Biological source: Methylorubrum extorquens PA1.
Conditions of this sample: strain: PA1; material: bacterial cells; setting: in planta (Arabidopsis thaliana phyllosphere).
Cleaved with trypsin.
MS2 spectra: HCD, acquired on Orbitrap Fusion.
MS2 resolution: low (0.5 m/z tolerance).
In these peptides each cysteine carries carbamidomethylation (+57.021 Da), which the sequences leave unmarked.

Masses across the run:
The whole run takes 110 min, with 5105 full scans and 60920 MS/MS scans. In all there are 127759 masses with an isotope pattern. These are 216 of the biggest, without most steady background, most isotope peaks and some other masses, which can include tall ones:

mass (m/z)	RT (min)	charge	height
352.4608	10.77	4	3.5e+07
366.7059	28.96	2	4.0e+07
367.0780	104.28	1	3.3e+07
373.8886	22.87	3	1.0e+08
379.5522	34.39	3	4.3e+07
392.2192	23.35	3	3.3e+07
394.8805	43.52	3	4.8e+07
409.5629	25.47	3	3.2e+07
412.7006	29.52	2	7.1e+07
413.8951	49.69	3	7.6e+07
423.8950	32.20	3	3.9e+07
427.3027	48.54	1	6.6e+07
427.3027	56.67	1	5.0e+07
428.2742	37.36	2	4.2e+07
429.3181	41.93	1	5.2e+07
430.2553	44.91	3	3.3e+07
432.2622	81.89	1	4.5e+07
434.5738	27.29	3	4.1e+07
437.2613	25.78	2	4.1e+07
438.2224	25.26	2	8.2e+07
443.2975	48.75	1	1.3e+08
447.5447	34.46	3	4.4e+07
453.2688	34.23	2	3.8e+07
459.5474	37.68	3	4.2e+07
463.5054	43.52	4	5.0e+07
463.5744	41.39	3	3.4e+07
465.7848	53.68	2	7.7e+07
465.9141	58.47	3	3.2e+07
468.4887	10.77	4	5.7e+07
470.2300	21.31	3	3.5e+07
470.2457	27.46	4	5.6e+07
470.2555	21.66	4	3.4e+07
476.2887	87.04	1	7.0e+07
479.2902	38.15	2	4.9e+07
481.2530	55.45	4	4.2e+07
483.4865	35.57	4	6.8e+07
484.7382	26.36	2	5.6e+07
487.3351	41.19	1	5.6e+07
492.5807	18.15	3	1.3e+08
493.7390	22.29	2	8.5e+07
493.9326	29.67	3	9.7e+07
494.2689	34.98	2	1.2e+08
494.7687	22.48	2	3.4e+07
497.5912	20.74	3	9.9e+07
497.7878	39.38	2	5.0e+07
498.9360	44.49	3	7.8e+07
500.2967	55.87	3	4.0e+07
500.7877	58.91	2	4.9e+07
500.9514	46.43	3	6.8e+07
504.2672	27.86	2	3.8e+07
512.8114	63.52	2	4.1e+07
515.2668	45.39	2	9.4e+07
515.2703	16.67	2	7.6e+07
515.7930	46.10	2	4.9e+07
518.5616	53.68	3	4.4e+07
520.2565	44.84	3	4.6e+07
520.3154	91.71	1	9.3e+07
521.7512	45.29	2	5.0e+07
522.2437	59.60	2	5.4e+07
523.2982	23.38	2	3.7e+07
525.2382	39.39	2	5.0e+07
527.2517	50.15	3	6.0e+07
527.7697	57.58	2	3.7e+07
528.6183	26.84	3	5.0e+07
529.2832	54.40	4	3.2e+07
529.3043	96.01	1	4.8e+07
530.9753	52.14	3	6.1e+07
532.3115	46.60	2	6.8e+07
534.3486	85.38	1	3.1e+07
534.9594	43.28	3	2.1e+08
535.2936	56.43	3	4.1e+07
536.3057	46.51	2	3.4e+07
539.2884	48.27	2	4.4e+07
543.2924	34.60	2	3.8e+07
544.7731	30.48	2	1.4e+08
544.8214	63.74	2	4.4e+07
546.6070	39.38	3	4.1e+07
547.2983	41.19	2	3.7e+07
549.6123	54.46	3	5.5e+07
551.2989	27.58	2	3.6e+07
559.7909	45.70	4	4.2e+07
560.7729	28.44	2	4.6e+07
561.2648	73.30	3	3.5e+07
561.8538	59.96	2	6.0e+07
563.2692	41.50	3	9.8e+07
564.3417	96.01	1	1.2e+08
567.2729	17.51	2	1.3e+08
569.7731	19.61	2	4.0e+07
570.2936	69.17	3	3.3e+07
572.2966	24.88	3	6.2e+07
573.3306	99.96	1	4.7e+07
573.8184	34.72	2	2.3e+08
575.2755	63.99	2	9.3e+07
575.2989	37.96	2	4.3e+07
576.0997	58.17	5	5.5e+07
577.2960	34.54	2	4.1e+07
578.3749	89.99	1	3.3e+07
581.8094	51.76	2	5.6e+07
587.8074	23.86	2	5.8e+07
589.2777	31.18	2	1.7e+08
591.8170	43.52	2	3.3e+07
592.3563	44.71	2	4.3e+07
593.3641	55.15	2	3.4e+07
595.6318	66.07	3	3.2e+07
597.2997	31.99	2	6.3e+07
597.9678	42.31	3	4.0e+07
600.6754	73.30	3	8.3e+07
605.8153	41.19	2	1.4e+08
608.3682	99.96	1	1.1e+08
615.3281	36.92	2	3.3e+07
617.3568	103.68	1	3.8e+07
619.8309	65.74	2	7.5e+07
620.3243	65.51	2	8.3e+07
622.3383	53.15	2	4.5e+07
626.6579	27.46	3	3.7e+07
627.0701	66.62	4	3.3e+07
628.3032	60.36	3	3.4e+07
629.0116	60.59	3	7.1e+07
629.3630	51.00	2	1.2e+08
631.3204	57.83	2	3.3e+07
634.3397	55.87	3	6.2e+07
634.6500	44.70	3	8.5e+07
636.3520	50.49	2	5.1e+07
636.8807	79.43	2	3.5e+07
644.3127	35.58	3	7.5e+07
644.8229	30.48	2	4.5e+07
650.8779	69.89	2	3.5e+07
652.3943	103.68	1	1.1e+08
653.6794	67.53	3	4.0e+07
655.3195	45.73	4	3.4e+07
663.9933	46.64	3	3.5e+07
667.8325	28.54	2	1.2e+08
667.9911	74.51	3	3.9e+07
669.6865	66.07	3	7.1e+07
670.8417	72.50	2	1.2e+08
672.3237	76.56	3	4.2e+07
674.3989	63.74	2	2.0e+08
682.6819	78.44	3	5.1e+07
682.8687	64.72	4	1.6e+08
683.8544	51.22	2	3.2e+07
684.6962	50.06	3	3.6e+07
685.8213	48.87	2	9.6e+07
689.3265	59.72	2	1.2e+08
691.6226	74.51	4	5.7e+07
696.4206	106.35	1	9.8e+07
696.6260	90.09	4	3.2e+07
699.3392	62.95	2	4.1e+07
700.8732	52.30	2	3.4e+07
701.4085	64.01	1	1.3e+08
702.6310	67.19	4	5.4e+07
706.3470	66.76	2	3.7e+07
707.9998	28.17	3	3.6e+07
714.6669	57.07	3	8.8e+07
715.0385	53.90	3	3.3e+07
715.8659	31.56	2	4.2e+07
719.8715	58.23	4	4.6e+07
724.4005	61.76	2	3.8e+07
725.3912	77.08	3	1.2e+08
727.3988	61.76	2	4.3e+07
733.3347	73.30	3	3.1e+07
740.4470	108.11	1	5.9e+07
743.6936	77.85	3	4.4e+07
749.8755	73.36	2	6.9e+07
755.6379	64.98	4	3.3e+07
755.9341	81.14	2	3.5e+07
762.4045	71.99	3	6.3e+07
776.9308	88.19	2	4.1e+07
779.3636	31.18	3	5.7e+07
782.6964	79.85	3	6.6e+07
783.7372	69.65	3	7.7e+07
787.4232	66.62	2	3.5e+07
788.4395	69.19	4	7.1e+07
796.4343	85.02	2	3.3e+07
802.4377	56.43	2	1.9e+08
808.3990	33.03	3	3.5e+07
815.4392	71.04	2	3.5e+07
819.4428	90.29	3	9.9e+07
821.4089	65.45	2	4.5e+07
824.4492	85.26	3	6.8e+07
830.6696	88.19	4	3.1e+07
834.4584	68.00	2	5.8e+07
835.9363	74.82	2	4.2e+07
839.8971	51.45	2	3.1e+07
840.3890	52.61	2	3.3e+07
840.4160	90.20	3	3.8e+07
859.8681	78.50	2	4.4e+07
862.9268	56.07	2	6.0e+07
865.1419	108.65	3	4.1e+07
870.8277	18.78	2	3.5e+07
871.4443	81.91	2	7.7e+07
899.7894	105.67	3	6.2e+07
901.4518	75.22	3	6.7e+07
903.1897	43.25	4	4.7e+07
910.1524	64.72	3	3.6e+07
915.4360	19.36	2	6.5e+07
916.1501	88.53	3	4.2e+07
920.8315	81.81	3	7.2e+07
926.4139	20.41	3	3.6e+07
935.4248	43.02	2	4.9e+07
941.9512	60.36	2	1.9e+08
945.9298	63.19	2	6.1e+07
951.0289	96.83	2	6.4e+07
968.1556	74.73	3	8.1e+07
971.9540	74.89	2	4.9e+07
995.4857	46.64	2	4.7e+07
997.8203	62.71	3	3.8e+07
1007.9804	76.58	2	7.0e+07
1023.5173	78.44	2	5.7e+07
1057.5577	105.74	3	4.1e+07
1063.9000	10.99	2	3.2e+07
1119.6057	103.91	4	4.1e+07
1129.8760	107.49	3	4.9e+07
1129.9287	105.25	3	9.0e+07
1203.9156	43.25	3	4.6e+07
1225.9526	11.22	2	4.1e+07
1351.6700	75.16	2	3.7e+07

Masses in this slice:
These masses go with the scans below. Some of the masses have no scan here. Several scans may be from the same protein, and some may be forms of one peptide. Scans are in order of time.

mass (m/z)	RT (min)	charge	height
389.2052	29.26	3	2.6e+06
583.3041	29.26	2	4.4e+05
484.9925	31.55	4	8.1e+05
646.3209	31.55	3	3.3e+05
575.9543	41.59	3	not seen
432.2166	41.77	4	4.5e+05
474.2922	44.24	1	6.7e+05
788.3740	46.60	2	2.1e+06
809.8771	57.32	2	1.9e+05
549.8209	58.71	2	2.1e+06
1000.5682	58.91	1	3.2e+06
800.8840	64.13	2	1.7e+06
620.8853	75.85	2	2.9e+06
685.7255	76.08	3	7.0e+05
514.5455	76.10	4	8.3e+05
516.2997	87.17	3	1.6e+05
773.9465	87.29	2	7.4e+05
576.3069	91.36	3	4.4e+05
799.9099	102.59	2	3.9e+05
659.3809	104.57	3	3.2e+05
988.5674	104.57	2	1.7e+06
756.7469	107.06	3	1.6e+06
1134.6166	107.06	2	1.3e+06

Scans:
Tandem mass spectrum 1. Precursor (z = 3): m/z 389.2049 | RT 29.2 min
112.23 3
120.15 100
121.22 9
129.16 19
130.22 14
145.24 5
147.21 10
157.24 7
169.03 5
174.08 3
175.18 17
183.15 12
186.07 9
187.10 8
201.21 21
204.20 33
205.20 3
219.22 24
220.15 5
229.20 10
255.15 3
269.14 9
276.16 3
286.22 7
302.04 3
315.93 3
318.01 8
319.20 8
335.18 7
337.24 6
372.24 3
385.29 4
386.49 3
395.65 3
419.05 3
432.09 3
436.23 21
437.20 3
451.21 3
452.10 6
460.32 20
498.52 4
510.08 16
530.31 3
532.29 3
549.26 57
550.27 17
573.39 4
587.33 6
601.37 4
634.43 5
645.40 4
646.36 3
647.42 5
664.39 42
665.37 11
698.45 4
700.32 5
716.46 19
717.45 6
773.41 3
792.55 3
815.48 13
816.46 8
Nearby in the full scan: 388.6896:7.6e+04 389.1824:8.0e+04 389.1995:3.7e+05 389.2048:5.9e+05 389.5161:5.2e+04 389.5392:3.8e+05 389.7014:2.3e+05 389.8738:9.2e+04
Ion assignments: 147.21 y1 +K; 204.20 y2 +G; 269.14 y5^2 +FAD; 634.43 y6 +P; 460.32 y8^2 +ER; 510.08 y9^2 +V; 532.29 b4; 129.16 y1-H2O; 186.07 y2-H2O; 372.24 y4-H2O; 229.20 b2-H2O; 219.22 a2; 120.15 imm. F
Rank 1: FVERPFADGK - 99%
From: 3-deoxy-D-manno-oct-2-ulosonic acid (Kdo) hydroxylase (TK0001_0757, A0A2N9AJ37, Methylorubrum extorquens)

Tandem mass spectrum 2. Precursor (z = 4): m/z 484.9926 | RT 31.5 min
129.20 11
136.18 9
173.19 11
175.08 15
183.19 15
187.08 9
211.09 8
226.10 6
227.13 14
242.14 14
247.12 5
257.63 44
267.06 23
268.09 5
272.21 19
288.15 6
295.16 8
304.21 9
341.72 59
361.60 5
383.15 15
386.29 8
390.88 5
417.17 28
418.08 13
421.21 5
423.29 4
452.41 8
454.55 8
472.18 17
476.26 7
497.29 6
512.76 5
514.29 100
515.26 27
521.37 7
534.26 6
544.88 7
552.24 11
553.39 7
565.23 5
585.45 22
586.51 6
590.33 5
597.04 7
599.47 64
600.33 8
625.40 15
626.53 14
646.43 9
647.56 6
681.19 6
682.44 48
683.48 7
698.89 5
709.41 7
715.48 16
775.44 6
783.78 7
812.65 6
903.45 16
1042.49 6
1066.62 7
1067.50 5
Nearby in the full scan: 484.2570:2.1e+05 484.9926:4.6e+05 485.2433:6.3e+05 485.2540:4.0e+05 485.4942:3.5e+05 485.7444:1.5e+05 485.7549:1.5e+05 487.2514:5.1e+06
Ion assignments: 175.08 y1 +R; 304.21 y2 +E; 417.17 y3 +L; 514.29 y4 +P; 257.63 y4^2; 903.45 y15^2; 295.16 b2 +MY; 423.29 b3 +K; 552.24 b4 +E; 599.47 b10^2; 497.29 y4-NH3; 625.40 y5-H2O; 534.26 b4-H2O; 590.33 b10-H2O^2; 267.06 a2; 136.18 imm. Y; 515.26 y4 M+1
Rank 1: MYKEYPKGEAPEPLER - 99%
From: NAD(P)H-dependent oxidoreductase (KEC54_13350, A0AAX3WPH6, Methylorubrum extorquens)

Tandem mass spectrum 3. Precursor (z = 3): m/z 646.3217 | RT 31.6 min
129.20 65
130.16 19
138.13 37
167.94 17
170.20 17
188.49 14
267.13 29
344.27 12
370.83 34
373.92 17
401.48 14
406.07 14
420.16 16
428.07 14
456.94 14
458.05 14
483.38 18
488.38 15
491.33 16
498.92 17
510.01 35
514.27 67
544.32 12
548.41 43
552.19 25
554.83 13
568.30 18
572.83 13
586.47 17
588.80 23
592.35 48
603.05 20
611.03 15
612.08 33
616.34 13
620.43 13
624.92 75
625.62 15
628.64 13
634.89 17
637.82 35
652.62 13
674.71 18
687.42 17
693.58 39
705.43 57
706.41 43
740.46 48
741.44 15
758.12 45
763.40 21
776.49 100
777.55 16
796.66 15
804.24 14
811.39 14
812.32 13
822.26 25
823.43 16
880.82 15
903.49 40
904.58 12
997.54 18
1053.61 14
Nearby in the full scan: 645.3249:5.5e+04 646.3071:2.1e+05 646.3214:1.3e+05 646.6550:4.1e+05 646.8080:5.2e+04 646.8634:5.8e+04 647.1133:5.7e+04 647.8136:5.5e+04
The same neutral mass as scan 2, at another charge and at about the same time. Shared peaks include scan 2's b4, y4 and y15^2.
Ion assignments: 514.27 y4; 740.46 y6 +PE; 370.83 y6^2; 811.39 y7 +A; 612.08 y11^2; 693.58 y12^2 +Y; 758.12 y13^2 +E; 822.26 y14^2 +K; 548.41 y14^3; 903.49 y15^2 +Y; 552.19 b4; 267.13 a2; 997.54 y9 or b8; 741.44 y6 M+1
Rank 1: MYKEYPKGEAPEPLER - 99%
From: NAD(P)H-dependent oxidoreductase (KEC54_13350, A0AAX3WPH6, Methylorubrum extorquens)

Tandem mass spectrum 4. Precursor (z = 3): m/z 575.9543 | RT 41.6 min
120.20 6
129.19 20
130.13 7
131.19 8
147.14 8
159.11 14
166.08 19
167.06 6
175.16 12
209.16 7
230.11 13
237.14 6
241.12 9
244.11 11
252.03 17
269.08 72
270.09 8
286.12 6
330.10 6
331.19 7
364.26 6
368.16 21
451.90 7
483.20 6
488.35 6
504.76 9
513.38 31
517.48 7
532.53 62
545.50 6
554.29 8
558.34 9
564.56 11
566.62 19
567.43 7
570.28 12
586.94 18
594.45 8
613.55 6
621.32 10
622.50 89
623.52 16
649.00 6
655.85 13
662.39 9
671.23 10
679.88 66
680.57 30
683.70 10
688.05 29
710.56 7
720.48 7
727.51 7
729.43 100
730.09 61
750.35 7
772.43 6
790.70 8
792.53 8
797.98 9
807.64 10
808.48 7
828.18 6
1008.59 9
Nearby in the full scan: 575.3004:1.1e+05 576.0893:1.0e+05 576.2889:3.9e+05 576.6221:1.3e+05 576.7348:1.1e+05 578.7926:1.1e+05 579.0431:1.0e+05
Ion assignments: 175.16 y1 +R; 331.19 y2 +R; 166.08 y2^2; 727.51 y6; 364.26 y6^2; 513.38 y9^2 +PSN; 586.94 y10^2 +F; 622.50 y11^2 +A; 679.88 y12^2 +D; 729.43 y13^2 +V; 797.98 y14^2 +H; 532.53 y14^3; 269.08 b2 +MH; 368.16 b3 +V; 483.20 b4 +D; 554.29 b5 +A; 720.48 y13-H2O^2; 241.12 a2; 570.28 parent-H2O^3; 120.20 imm. F
Rank 1: MHVDAFPSNPIGERR - 99%
From: 3-deoxy-D-manno-oct-2-ulosonic acid (Kdo) hydroxylase (TK0001_0757, A0A2N9AJ37, Methylorubrum extorquens)

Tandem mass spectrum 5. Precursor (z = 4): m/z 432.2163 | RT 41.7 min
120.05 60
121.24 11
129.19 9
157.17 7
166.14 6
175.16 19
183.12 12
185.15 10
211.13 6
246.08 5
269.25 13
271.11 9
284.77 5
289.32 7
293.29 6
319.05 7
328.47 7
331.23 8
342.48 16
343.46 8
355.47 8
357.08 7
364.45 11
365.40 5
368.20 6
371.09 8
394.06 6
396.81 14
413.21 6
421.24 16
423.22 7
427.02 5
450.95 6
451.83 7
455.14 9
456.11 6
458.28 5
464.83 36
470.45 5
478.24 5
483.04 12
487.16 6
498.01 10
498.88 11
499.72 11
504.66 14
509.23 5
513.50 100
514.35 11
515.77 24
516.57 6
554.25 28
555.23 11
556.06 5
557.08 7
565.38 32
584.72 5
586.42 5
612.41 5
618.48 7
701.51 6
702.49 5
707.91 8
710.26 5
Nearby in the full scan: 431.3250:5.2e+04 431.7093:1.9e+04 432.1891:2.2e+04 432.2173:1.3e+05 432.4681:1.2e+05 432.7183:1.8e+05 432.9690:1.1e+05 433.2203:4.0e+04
The same neutral mass as scan 4, in a different charge state and at about the same time. The peaks in common include that scan's b2, b3, b4, b5, y1, y2, y6^2 and y9^2.
Ion assignments: 175.16 y1 +R; 331.23 y2 +R; 364.45 y6^2; 421.24 y7^2 +N; 464.83 y8^2 +S; 513.50 y9^2 +P; 269.25 b2 +MH; 368.20 b3 +V; 483.04 b4 +D; 554.25 b5 +A; 612.41 y5-H2O; 120.05 imm. F; 555.23 b5 M+1
Rank 1: MHVDAFPSNPIGERR - 99%
From: 3-deoxy-D-manno-oct-2-ulosonic acid (Kdo) hydroxylase (TK0001_0757, A0A2N9AJ37, Methylorubrum extorquens)

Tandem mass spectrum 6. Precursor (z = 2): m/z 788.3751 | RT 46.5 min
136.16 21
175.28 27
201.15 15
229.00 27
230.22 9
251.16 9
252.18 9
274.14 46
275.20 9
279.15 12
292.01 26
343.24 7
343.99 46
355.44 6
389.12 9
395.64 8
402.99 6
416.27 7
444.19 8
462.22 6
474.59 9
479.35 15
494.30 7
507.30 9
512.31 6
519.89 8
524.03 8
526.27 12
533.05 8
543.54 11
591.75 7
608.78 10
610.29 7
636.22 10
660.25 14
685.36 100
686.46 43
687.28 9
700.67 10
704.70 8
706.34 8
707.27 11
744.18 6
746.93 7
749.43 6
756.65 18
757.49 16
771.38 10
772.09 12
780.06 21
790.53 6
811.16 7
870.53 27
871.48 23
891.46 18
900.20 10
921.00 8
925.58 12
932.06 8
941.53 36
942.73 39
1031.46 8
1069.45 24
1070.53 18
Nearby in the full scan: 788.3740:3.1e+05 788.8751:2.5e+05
Ion assignments: 175.28 y1 +R; 274.14 y2 +V; 389.12 y3 +D; 685.36 y6 +PQA; 756.65 y7 +A; 870.53 y8 +N; 941.53 y9 +A; 1069.45 y10 +Q; 229.00 b2 +DL; 343.99 b3 +D; 507.30 b4 +Y; 706.34 b6 +QA; 891.46 b8 +NA; 462.22 y9-H2O^2; 201.15 a2; 479.35 a4; 136.16 imm. Y; 686.46 y6 M+1; 1070.53 y10 M+1
Rank 1: DLDYQANAPQADVR - 99%
From: 3-deoxy-D-manno-oct-2-ulosonic acid (Kdo) hydroxylase (TK0001_0757, A0A2N9AJ37, Methylorubrum extorquens)

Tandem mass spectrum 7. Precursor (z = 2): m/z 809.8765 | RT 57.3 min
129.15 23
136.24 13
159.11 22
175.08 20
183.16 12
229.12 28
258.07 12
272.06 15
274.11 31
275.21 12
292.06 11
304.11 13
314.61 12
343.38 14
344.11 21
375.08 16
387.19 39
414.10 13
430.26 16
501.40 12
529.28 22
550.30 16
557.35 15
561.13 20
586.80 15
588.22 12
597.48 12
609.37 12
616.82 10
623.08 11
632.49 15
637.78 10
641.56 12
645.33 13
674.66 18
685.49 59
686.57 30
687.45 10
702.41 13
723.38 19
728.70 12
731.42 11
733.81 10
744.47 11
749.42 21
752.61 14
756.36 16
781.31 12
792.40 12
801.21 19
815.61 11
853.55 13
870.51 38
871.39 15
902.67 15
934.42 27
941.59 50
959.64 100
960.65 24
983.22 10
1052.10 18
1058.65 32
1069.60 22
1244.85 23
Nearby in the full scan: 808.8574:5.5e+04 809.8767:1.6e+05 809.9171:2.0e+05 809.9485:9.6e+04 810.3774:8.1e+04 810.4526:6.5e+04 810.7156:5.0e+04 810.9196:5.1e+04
Compared with scan 6, this peptide measures about 43.00 Da heavier. The peaks in common include scan 6's y1, y2, y6, y7, y8, y9 and y10. Moved by the same mass: that scan's b2 to 272.06, b3 to 387.19, b4 to 550.30, b6 to 749.42, b8 to 934.42.
Ion assignments: 175.08 y1 +R; 274.11 y2 +V; 588.22 y5 +QAD; 685.49 y6 +P; 756.36 y7 +A; 870.51 y8 +N; 941.59 y9 +A; 1069.60 y10 +Q; 616.82 y11^2 +Y; 674.66 y12^2 +D; 159.11 b1 +[Carbamyl]-D; 272.06 b2 +L; 387.19 b3 +D; 550.30 b4 +Y; 749.42 b6 +QA; 934.42 b8 +NA; 801.21 parent-H2O^2; 136.24 imm. Y; 686.57 y6 M+1; 871.39 y8 M+1
Rank 1: [Carbamyl]-DLDYQANAPQADVR - 85%
From: 3-deoxy-D-manno-oct-2-ulosonic acid (Kdo) hydroxylase (TK0001_0757, A0A2N9AJ37, Methylorubrum extorquens)

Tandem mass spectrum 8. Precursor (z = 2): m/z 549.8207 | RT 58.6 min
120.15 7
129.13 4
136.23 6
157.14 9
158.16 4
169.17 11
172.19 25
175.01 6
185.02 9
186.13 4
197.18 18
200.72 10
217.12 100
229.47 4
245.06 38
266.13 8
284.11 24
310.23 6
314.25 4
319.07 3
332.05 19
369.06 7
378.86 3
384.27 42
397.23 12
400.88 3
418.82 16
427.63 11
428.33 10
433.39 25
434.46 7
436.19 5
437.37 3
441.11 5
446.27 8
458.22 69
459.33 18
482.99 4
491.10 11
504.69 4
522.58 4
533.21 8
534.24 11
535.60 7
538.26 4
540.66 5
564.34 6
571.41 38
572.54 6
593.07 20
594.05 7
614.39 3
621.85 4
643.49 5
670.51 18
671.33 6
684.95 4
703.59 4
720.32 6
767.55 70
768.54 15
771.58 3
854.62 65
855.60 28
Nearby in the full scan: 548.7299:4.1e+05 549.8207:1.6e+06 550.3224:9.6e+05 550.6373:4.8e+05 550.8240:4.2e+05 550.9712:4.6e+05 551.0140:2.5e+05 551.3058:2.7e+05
Ion assignments: 458.22 y4; 571.41 y5 +L; 670.51 y6 +V; 767.55 y7 +P; 384.27 y7^2; 854.62 y8 +S; 245.06 b2 +MI; 332.05 b3 +S; 157.14 y1-H2O; 418.82 y8-H2O^2; 314.25 b3-H2O; 720.32 b7-H2O; 217.12 a2; 459.33 y4 M+1; 572.54 y5 M+1; 671.33 y6 M+1; 768.54 y7 M+1; 855.60 y8 M+1
Rank 1: MISPVLPVSR - 99%
From: 3-deoxy-D-manno-oct-2-ulosonic acid (Kdo) hydroxylase (TK0001_0757, A0A2N9AJ37, Methylorubrum extorquens)

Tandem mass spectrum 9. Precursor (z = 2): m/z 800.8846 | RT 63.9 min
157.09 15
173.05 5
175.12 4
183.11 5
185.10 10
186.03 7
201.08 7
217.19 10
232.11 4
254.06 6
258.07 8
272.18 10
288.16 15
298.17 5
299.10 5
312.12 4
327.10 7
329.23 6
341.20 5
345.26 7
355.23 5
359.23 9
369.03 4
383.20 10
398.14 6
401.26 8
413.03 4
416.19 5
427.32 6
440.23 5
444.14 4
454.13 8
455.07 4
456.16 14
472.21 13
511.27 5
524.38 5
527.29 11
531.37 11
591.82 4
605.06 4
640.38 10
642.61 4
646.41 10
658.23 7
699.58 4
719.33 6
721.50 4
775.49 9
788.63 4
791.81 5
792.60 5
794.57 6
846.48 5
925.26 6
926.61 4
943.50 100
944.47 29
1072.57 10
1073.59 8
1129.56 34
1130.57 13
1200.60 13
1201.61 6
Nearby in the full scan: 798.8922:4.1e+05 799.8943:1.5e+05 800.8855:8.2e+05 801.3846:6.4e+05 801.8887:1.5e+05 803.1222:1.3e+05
Ion assignments: 175.12 y1 +R; 232.11 y2 +G; 345.26 y3 +L; 531.37 y4 +W; 646.41 y5 +D; 775.49 y6 +E; 846.48 y7 +A; 943.50 y8 +P; 1072.57 y9 +E; 1129.56 y10 +G; 1200.60 y11 +A; 185.10 b2 +AL; 272.18 b3 +S; 401.26 b4 +E; 472.21 b5 +A; 658.23 b7 +GE; 383.20 b4-H2O; 454.13 b5-H2O; 511.27 b6-H2O; 640.38 b7-H2O; 157.09 a2 or y1-H2O; 944.47 y8 M+1; 1073.59 y9 M+1; 1130.57 y10 M+1; 1201.61 y11 M+1
Rank 1: ALSEAGEPAEDWLGR - 99%
From: NAD(P)H-dependent oxidoreductase (KEC54_13350, A0AAX3WPH6, Methylorubrum extorquens)

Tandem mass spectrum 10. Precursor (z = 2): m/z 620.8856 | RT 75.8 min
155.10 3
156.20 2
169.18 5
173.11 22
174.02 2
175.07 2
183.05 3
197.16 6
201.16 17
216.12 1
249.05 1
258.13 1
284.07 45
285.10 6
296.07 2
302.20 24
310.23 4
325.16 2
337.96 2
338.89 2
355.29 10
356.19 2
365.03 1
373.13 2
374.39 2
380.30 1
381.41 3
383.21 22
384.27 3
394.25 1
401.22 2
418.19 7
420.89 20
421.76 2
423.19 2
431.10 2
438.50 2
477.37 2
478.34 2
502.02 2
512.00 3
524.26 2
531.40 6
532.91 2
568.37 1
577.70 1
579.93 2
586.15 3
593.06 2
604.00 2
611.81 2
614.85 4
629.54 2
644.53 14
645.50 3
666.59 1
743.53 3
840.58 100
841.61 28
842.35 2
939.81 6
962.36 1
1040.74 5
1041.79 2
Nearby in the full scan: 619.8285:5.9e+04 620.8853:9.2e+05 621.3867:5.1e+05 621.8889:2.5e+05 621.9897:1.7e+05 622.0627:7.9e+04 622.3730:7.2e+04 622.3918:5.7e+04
Ion assignments: 418.19 y4; 531.40 y5 +L; 644.53 y6 +I; 743.53 y7 +V; 840.58 y8 +P; 420.89 y8^2; 1040.74 y10 +TV; 201.16 b2 +SL; 302.20 b3 +T; 183.05 b2-H2O; 284.07 b3-H2O; 383.21 b4-H2O; 173.11 a2; 645.50 y6 M+1; 841.61 y8 M+1; 1041.79 y10 M+1
Rank 1: SLTVPVILGSVR - 99%
From: NAD(P)H-dependent oxidoreductase (KEC54_13350, A0AAX3WPH6, Methylorubrum extorquens)

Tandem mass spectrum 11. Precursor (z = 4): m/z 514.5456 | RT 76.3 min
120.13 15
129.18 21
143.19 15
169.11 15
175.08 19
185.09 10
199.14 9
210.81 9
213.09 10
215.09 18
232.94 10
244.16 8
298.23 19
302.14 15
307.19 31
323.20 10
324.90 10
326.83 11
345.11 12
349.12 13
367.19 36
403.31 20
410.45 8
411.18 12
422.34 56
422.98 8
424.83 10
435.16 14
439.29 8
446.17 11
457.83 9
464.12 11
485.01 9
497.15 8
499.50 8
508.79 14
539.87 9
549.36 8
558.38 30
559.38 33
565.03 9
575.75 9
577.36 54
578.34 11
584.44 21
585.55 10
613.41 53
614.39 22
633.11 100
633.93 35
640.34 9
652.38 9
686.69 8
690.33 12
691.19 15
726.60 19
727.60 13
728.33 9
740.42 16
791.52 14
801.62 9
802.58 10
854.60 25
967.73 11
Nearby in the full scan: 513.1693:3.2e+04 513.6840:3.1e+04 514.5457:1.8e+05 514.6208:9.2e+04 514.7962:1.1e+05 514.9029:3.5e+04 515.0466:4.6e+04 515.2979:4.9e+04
Ion assignments: 175.08 y1 +R; 403.31 y3 +LD; 613.41 y5 +PL; 307.19 y5^2; 726.60 y6 +L; 854.60 y7 +K; 967.73 y8 +L; 584.44 y10^2 +AE; 633.11 y11^2 +P; 422.34 y11^3; 367.19 b4; 577.36 b6 +PL; 791.52 b8 +VD; 559.38 b6-H2O; 578.34 b6 M+1; 614.39 y5 M+1
Rank 1: GHTAPLVDPAELKLPLLDR - 99%
From: NAD(P)H-dependent oxidoreductase (KEC54_13350, A0AAX3WPH6, Methylorubrum extorquens)

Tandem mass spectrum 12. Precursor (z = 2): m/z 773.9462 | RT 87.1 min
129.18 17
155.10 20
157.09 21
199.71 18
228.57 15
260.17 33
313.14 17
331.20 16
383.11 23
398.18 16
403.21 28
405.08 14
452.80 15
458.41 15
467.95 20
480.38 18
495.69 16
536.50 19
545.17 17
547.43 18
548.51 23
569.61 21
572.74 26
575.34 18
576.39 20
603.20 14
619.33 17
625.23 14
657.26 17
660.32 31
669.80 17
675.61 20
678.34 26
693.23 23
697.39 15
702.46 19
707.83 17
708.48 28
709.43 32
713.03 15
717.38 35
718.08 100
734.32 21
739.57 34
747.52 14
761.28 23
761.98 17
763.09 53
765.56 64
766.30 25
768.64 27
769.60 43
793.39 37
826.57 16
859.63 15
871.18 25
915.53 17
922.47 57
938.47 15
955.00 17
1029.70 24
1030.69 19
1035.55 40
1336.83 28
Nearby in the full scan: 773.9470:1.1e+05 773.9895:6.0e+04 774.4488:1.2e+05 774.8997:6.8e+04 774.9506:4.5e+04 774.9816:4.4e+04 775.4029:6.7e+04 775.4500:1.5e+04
Ion assignments: 260.17 y2 +LK; 331.20 y3 +A; 859.63 y9; 1029.70 y11 +GL; 1336.83 y14 +GYS; 717.38 y15^2 +P; 575.34 b6; 129.18 y1-H2O; 915.53 b10-H2O; 403.21 a4; 547.43 a6; 660.32 a7 or y14-H2O^2; 1030.69 y11 M+1
Rank 1: LPGYSGLSASVLAALK - 90%
From: 3-deoxy-D-manno-oct-2-ulosonic acid (Kdo) hydroxylase (TK0001_0757, A0A2N9AJ37, Methylorubrum extorquens)

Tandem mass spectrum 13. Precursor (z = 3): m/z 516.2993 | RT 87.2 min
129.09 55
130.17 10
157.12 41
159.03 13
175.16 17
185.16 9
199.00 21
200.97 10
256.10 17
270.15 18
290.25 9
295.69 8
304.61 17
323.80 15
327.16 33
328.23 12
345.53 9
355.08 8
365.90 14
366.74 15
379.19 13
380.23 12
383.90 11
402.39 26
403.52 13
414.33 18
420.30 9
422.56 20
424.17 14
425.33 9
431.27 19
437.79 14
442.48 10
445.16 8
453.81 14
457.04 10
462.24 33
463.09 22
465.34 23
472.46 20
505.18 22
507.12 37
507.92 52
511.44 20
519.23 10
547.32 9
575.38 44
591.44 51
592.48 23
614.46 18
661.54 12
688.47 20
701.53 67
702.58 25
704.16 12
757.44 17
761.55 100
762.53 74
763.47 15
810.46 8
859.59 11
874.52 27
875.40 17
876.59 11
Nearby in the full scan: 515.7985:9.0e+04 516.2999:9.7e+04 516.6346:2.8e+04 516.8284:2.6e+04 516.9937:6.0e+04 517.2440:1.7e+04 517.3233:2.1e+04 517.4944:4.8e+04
Ion assignments: 402.39 y4; 614.46 y6 +VL; 701.53 y7 +S; 859.59 y9 +SA; 431.27 b4; 575.38 b6 +SG; 688.47 b7 +L; 129.09 y1-H2O; 757.44 b8-H2O; 507.92 b11-H2O^2; 547.32 a6; 702.58 y7 M+1
Rank 1: LPGYSGLSASVLAALK - 90%
From: 3-deoxy-D-manno-oct-2-ulosonic acid (Kdo) hydroxylase (TK0001_0757, A0A2N9AJ37, Methylorubrum extorquens)

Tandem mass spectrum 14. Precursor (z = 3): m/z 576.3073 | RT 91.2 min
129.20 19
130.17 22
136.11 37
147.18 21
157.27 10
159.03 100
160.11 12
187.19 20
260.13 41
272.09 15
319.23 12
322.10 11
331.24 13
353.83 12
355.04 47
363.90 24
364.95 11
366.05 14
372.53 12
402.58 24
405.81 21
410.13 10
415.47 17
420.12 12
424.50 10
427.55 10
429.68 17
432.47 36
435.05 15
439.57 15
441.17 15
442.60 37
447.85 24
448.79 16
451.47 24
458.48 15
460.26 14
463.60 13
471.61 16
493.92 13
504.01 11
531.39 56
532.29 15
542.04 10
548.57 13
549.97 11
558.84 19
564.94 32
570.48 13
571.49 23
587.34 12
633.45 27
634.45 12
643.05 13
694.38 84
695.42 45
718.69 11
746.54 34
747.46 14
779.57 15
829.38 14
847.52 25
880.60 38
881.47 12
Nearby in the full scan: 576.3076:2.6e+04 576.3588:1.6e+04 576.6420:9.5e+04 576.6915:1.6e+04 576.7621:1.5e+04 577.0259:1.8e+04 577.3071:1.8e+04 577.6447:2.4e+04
Ion assignments: 147.18 y1 +K; 260.13 y2 +L; 331.24 y3 +A; 460.26 y4 +E; 531.39 y5 +A; 694.38 y6 +Y; 880.60 y7 +W; 633.45 b5; 746.54 b6 +L; 847.52 b7 +T; 424.50 b7^2; 129.20 y1-H2O; 570.48 parent-H2O^3; 136.11 imm. Y; 159.03 imm. W; 532.29 y5 M+1; 695.42 y6 M+1; 747.46 b6 M+1; 881.47 y7 M+1
Rank 1: KFLDELTWYAEALK - 99%
From: NAD(P)H-dependent oxidoreductase (KEC54_13350, A0AAX3WPH6, Methylorubrum extorquens)

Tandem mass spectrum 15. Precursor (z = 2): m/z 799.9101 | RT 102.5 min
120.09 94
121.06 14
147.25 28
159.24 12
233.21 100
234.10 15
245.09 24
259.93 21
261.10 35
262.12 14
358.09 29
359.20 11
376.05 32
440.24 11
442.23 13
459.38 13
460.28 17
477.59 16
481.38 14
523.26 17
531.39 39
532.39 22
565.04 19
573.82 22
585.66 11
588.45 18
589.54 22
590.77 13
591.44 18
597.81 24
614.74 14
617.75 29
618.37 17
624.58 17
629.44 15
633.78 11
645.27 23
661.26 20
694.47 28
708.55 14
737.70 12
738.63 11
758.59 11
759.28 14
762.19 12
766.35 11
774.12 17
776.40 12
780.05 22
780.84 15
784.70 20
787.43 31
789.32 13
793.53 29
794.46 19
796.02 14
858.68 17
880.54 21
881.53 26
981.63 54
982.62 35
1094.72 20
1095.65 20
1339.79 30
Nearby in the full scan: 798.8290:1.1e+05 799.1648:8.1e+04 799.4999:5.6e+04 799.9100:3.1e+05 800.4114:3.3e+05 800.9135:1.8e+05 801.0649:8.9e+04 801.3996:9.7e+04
Compared with scan 14, the neutral mass is about 128.09 Da lighter. Recurring here: that scan's y1, y4, y5, y6 and y7. Moved by the same mass: scan 14's b6 to 618.37 (b5 here).
Ion assignments: 147.25 y1 +K; 460.28 y4 +EAL; 531.39 y5 +A; 694.47 y6 +Y; 880.54 y7 +W; 981.63 y8 +T; 1094.72 y9 +L; 261.10 b2 +FL; 376.05 b3 +D; 618.37 b5 +EL; 1339.79 b11; 233.21 a2; 159.24 imm. W; 982.62 y8 M+1
Rank 1: FLDELTWYAEALK - 99%
From: NAD(P)H-dependent oxidoreductase (KEC54_13350, A0AAX3WPH6, Methylorubrum extorquens)

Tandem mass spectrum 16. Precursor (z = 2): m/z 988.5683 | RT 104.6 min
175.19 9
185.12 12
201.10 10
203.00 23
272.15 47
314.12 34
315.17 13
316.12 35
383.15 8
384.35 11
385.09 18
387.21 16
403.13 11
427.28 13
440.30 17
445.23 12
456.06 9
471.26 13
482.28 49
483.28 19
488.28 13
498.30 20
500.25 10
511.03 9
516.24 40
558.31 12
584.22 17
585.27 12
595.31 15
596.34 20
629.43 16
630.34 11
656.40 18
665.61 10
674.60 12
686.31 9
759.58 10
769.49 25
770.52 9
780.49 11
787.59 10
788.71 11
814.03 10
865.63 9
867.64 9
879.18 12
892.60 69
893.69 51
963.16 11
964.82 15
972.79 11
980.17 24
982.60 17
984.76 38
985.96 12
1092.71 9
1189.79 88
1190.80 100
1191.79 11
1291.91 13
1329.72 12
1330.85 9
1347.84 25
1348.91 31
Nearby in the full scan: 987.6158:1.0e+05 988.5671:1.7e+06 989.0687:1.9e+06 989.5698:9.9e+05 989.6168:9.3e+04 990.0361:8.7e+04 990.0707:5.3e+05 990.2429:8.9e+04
Ion assignments: 175.19 y1 +R; 272.15 y2 +P; 482.28 y4 +PI; 595.31 y5 +L; 892.60 y8 +PSL; 1092.71 y10 +SI; 1189.79 y11 +P; 1347.84 y13 +GT; 674.60 y13^2; 203.00 b2 +AM; 316.12 b3 +L; 387.21 b4 +A; 516.24 b5 +E; 629.43 b6 +L; 686.31 b7 +G; 185.12 b2-H2O; 498.30 b5-H2O; 769.49 b8-H2O; 488.28 a5; 483.28 y4 M+1; 770.52 b8-H2O M+1
Rank 1: AMLAELGTPSIPSLLPIPR - 99%
From: NAD(P)H-dependent oxidoreductase (KEC54_13350, A0AAX3WPH6, Methylorubrum extorquens)

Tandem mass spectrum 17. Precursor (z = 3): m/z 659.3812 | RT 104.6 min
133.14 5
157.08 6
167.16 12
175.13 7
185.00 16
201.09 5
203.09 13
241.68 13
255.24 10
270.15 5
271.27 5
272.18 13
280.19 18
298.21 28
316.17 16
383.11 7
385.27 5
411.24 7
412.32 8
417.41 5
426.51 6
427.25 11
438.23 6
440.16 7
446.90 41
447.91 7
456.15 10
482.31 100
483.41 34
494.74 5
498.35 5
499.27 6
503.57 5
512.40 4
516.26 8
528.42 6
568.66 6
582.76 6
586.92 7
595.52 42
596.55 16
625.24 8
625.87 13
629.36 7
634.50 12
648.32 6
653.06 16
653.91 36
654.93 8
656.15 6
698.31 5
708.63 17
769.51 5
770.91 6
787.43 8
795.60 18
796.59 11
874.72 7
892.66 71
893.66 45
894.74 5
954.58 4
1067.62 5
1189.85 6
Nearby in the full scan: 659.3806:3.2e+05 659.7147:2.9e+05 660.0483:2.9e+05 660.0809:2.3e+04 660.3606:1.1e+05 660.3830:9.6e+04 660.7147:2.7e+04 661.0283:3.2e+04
The same neutral mass as scan 16, in a different charge state and at about the same time. The peaks in common include that scan's b2, b3, b5, b6, y2, y4, y8 and y11.
Ion assignments: 272.18 y2 +PR; 385.27 y3 +I; 482.31 y4 +P; 241.68 y4^2; 708.63 y6 +LL; 795.60 y7 +S; 892.66 y8 +P; 446.90 y8^2; 503.57 y9^2 +I; 1189.85 y11 +PS; 203.09 b2 +AM; 316.17 b3 +L; 516.26 b5 +AE; 629.36 b6 +L; 787.43 b8 +GT; 157.08 y1-H2O; 255.24 y2-NH3; 498.35 b5-H2O; 769.51 b8-H2O; 625.87 b13-H2O^2; 298.21 b3-H2O or y5^2; 595.52 y5 or y11^2; 483.41 y4 M+1; 893.66 y8 M+1
Rank 1: AMLAELGTPSIPSLLPIPR - 99%
From: NAD(P)H-dependent oxidoreductase (KEC54_13350, A0AAX3WPH6, Methylorubrum extorquens)

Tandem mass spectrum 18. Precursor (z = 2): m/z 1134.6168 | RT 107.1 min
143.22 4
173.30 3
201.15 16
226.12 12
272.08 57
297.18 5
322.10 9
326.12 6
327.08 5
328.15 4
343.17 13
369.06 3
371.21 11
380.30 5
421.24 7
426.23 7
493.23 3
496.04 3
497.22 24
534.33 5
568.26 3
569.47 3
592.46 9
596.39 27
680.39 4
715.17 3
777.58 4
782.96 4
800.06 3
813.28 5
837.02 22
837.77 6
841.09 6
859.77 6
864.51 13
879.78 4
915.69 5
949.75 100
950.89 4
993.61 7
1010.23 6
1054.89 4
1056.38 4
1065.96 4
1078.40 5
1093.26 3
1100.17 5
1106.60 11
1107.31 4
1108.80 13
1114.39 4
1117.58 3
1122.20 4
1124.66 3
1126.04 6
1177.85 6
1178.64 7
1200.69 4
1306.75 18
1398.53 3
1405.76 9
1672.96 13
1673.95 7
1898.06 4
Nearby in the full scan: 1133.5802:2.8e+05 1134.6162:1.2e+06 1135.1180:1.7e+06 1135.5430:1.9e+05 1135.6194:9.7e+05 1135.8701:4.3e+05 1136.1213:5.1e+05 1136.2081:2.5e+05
Ion assignments: 322.10 y2 +FR; 421.24 y3 +V; 534.33 y4 +L; 777.58 y7 +GSV; 864.51 y8 +S; 993.61 y9 +E; 1106.60 y10 +L; 1306.75 y12 +EA; 1405.76 y13 +V; 1672.96 y16 +PGL; 837.02 y16^2; 1898.06 y19 +PGA; 949.75 y19^2; 201.15 b2 +AE; 272.08 b3 +A; 371.21 b4 +V; 596.39 b7 +PGA; 343.17 a4; 497.22 a6; 568.26 a7; 1673.95 y16 M+1
Rank 1: AEAVPGAPGLVEALESGSVLVFR - 99%
From: 3-deoxy-D-manno-oct-2-ulosonic acid (Kdo) hydroxylase (TK0001_0757, A0A2N9AJ37, Methylorubrum extorquens)

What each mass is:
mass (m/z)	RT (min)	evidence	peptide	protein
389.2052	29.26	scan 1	FVERPFADGK	3-deoxy-D-manno-oct-2-ulosonic acid (Kdo) hydroxylase (A0A2N9AJ37)
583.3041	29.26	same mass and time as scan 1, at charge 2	FVERPFADGK	3-deoxy-D-manno-oct-2-ulosonic acid (Kdo) hydroxylase (A0A2N9AJ37)
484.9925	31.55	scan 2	MYKEYPKGEAPEPLER	NAD(P)H-dependent oxidoreductase (A0AAX3WPH6)
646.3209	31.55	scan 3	MYKEYPKGEAPEPLER	NAD(P)H-dependent oxidoreductase (A0AAX3WPH6)
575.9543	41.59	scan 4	MHVDAFPSNPIGERR	3-deoxy-D-manno-oct-2-ulosonic acid (Kdo) hydroxylase (A0A2N9AJ37)
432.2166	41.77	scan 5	MHVDAFPSNPIGERR	3-deoxy-D-manno-oct-2-ulosonic acid (Kdo) hydroxylase (A0A2N9AJ37)
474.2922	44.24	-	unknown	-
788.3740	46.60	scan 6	DLDYQANAPQADVR	3-deoxy-D-manno-oct-2-ulosonic acid (Kdo) hydroxylase (A0A2N9AJ37)
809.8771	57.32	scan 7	[Carbamyl]-DLDYQANAPQADVR	3-deoxy-D-manno-oct-2-ulosonic acid (Kdo) hydroxylase (A0A2N9AJ37)
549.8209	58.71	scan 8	MISPVLPVSR	3-deoxy-D-manno-oct-2-ulosonic acid (Kdo) hydroxylase (A0A2N9AJ37)
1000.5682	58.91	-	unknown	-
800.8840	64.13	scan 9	ALSEAGEPAEDWLGR	NAD(P)H-dependent oxidoreductase (A0AAX3WPH6)
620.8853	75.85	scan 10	SLTVPVILGSVR	NAD(P)H-dependent oxidoreductase (A0AAX3WPH6)
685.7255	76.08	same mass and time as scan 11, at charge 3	GHTAPLVDPAELKLPLLDR	NAD(P)H-dependent oxidoreductase (A0AAX3WPH6)
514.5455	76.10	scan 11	GHTAPLVDPAELKLPLLDR	NAD(P)H-dependent oxidoreductase (A0AAX3WPH6)
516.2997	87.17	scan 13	LPGYSGLSASVLAALK	3-deoxy-D-manno-oct-2-ulosonic acid (Kdo) hydroxylase (A0A2N9AJ37)
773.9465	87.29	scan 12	LPGYSGLSASVLAALK	3-deoxy-D-manno-oct-2-ulosonic acid (Kdo) hydroxylase (A0A2N9AJ37)
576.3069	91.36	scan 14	KFLDELTWYAEALK	NAD(P)H-dependent oxidoreductase (A0AAX3WPH6)
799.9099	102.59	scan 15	FLDELTWYAEALK	NAD(P)H-dependent oxidoreductase (A0AAX3WPH6)
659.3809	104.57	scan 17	AMLAELGTPSIPSLLPIPR	NAD(P)H-dependent oxidoreductase (A0AAX3WPH6)
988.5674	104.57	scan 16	AMLAELGTPSIPSLLPIPR	NAD(P)H-dependent oxidoreductase (A0AAX3WPH6)
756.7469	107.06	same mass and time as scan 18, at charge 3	AEAVPGAPGLVEALESGSVLVFR	3-deoxy-D-manno-oct-2-ulosonic acid (Kdo) hydroxylase (A0A2N9AJ37)
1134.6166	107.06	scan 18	AEAVPGAPGLVEALESGSVLVFR	3-deoxy-D-manno-oct-2-ulosonic acid (Kdo) hydroxylase (A0A2N9AJ37)

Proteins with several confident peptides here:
- Scans 1, 4, 5, 6, 7, 8, 12, 13 and 18: 6 peptides of 3-deoxy-D-manno-oct-2-ulosonic acid (Kdo) hydroxylase (TK0001_0757, A0A2N9AJ37, Methylorubrum extorquens). These scans cover residues 29-61, 74-83, 161-175, 209-224 and 247-260 of its 317 residues.
- Scans 2, 3, 9, 10, 11, 14, 15, 16 and 17: 7 peptides of NAD(P)H-dependent oxidoreductase (KEC54_13350, A0AAX3WPH6, Methylorubrum extorquens). These scans cover residues 2-13, 33-67, 130-148, 152-166 and 170-183 of its 192 residues.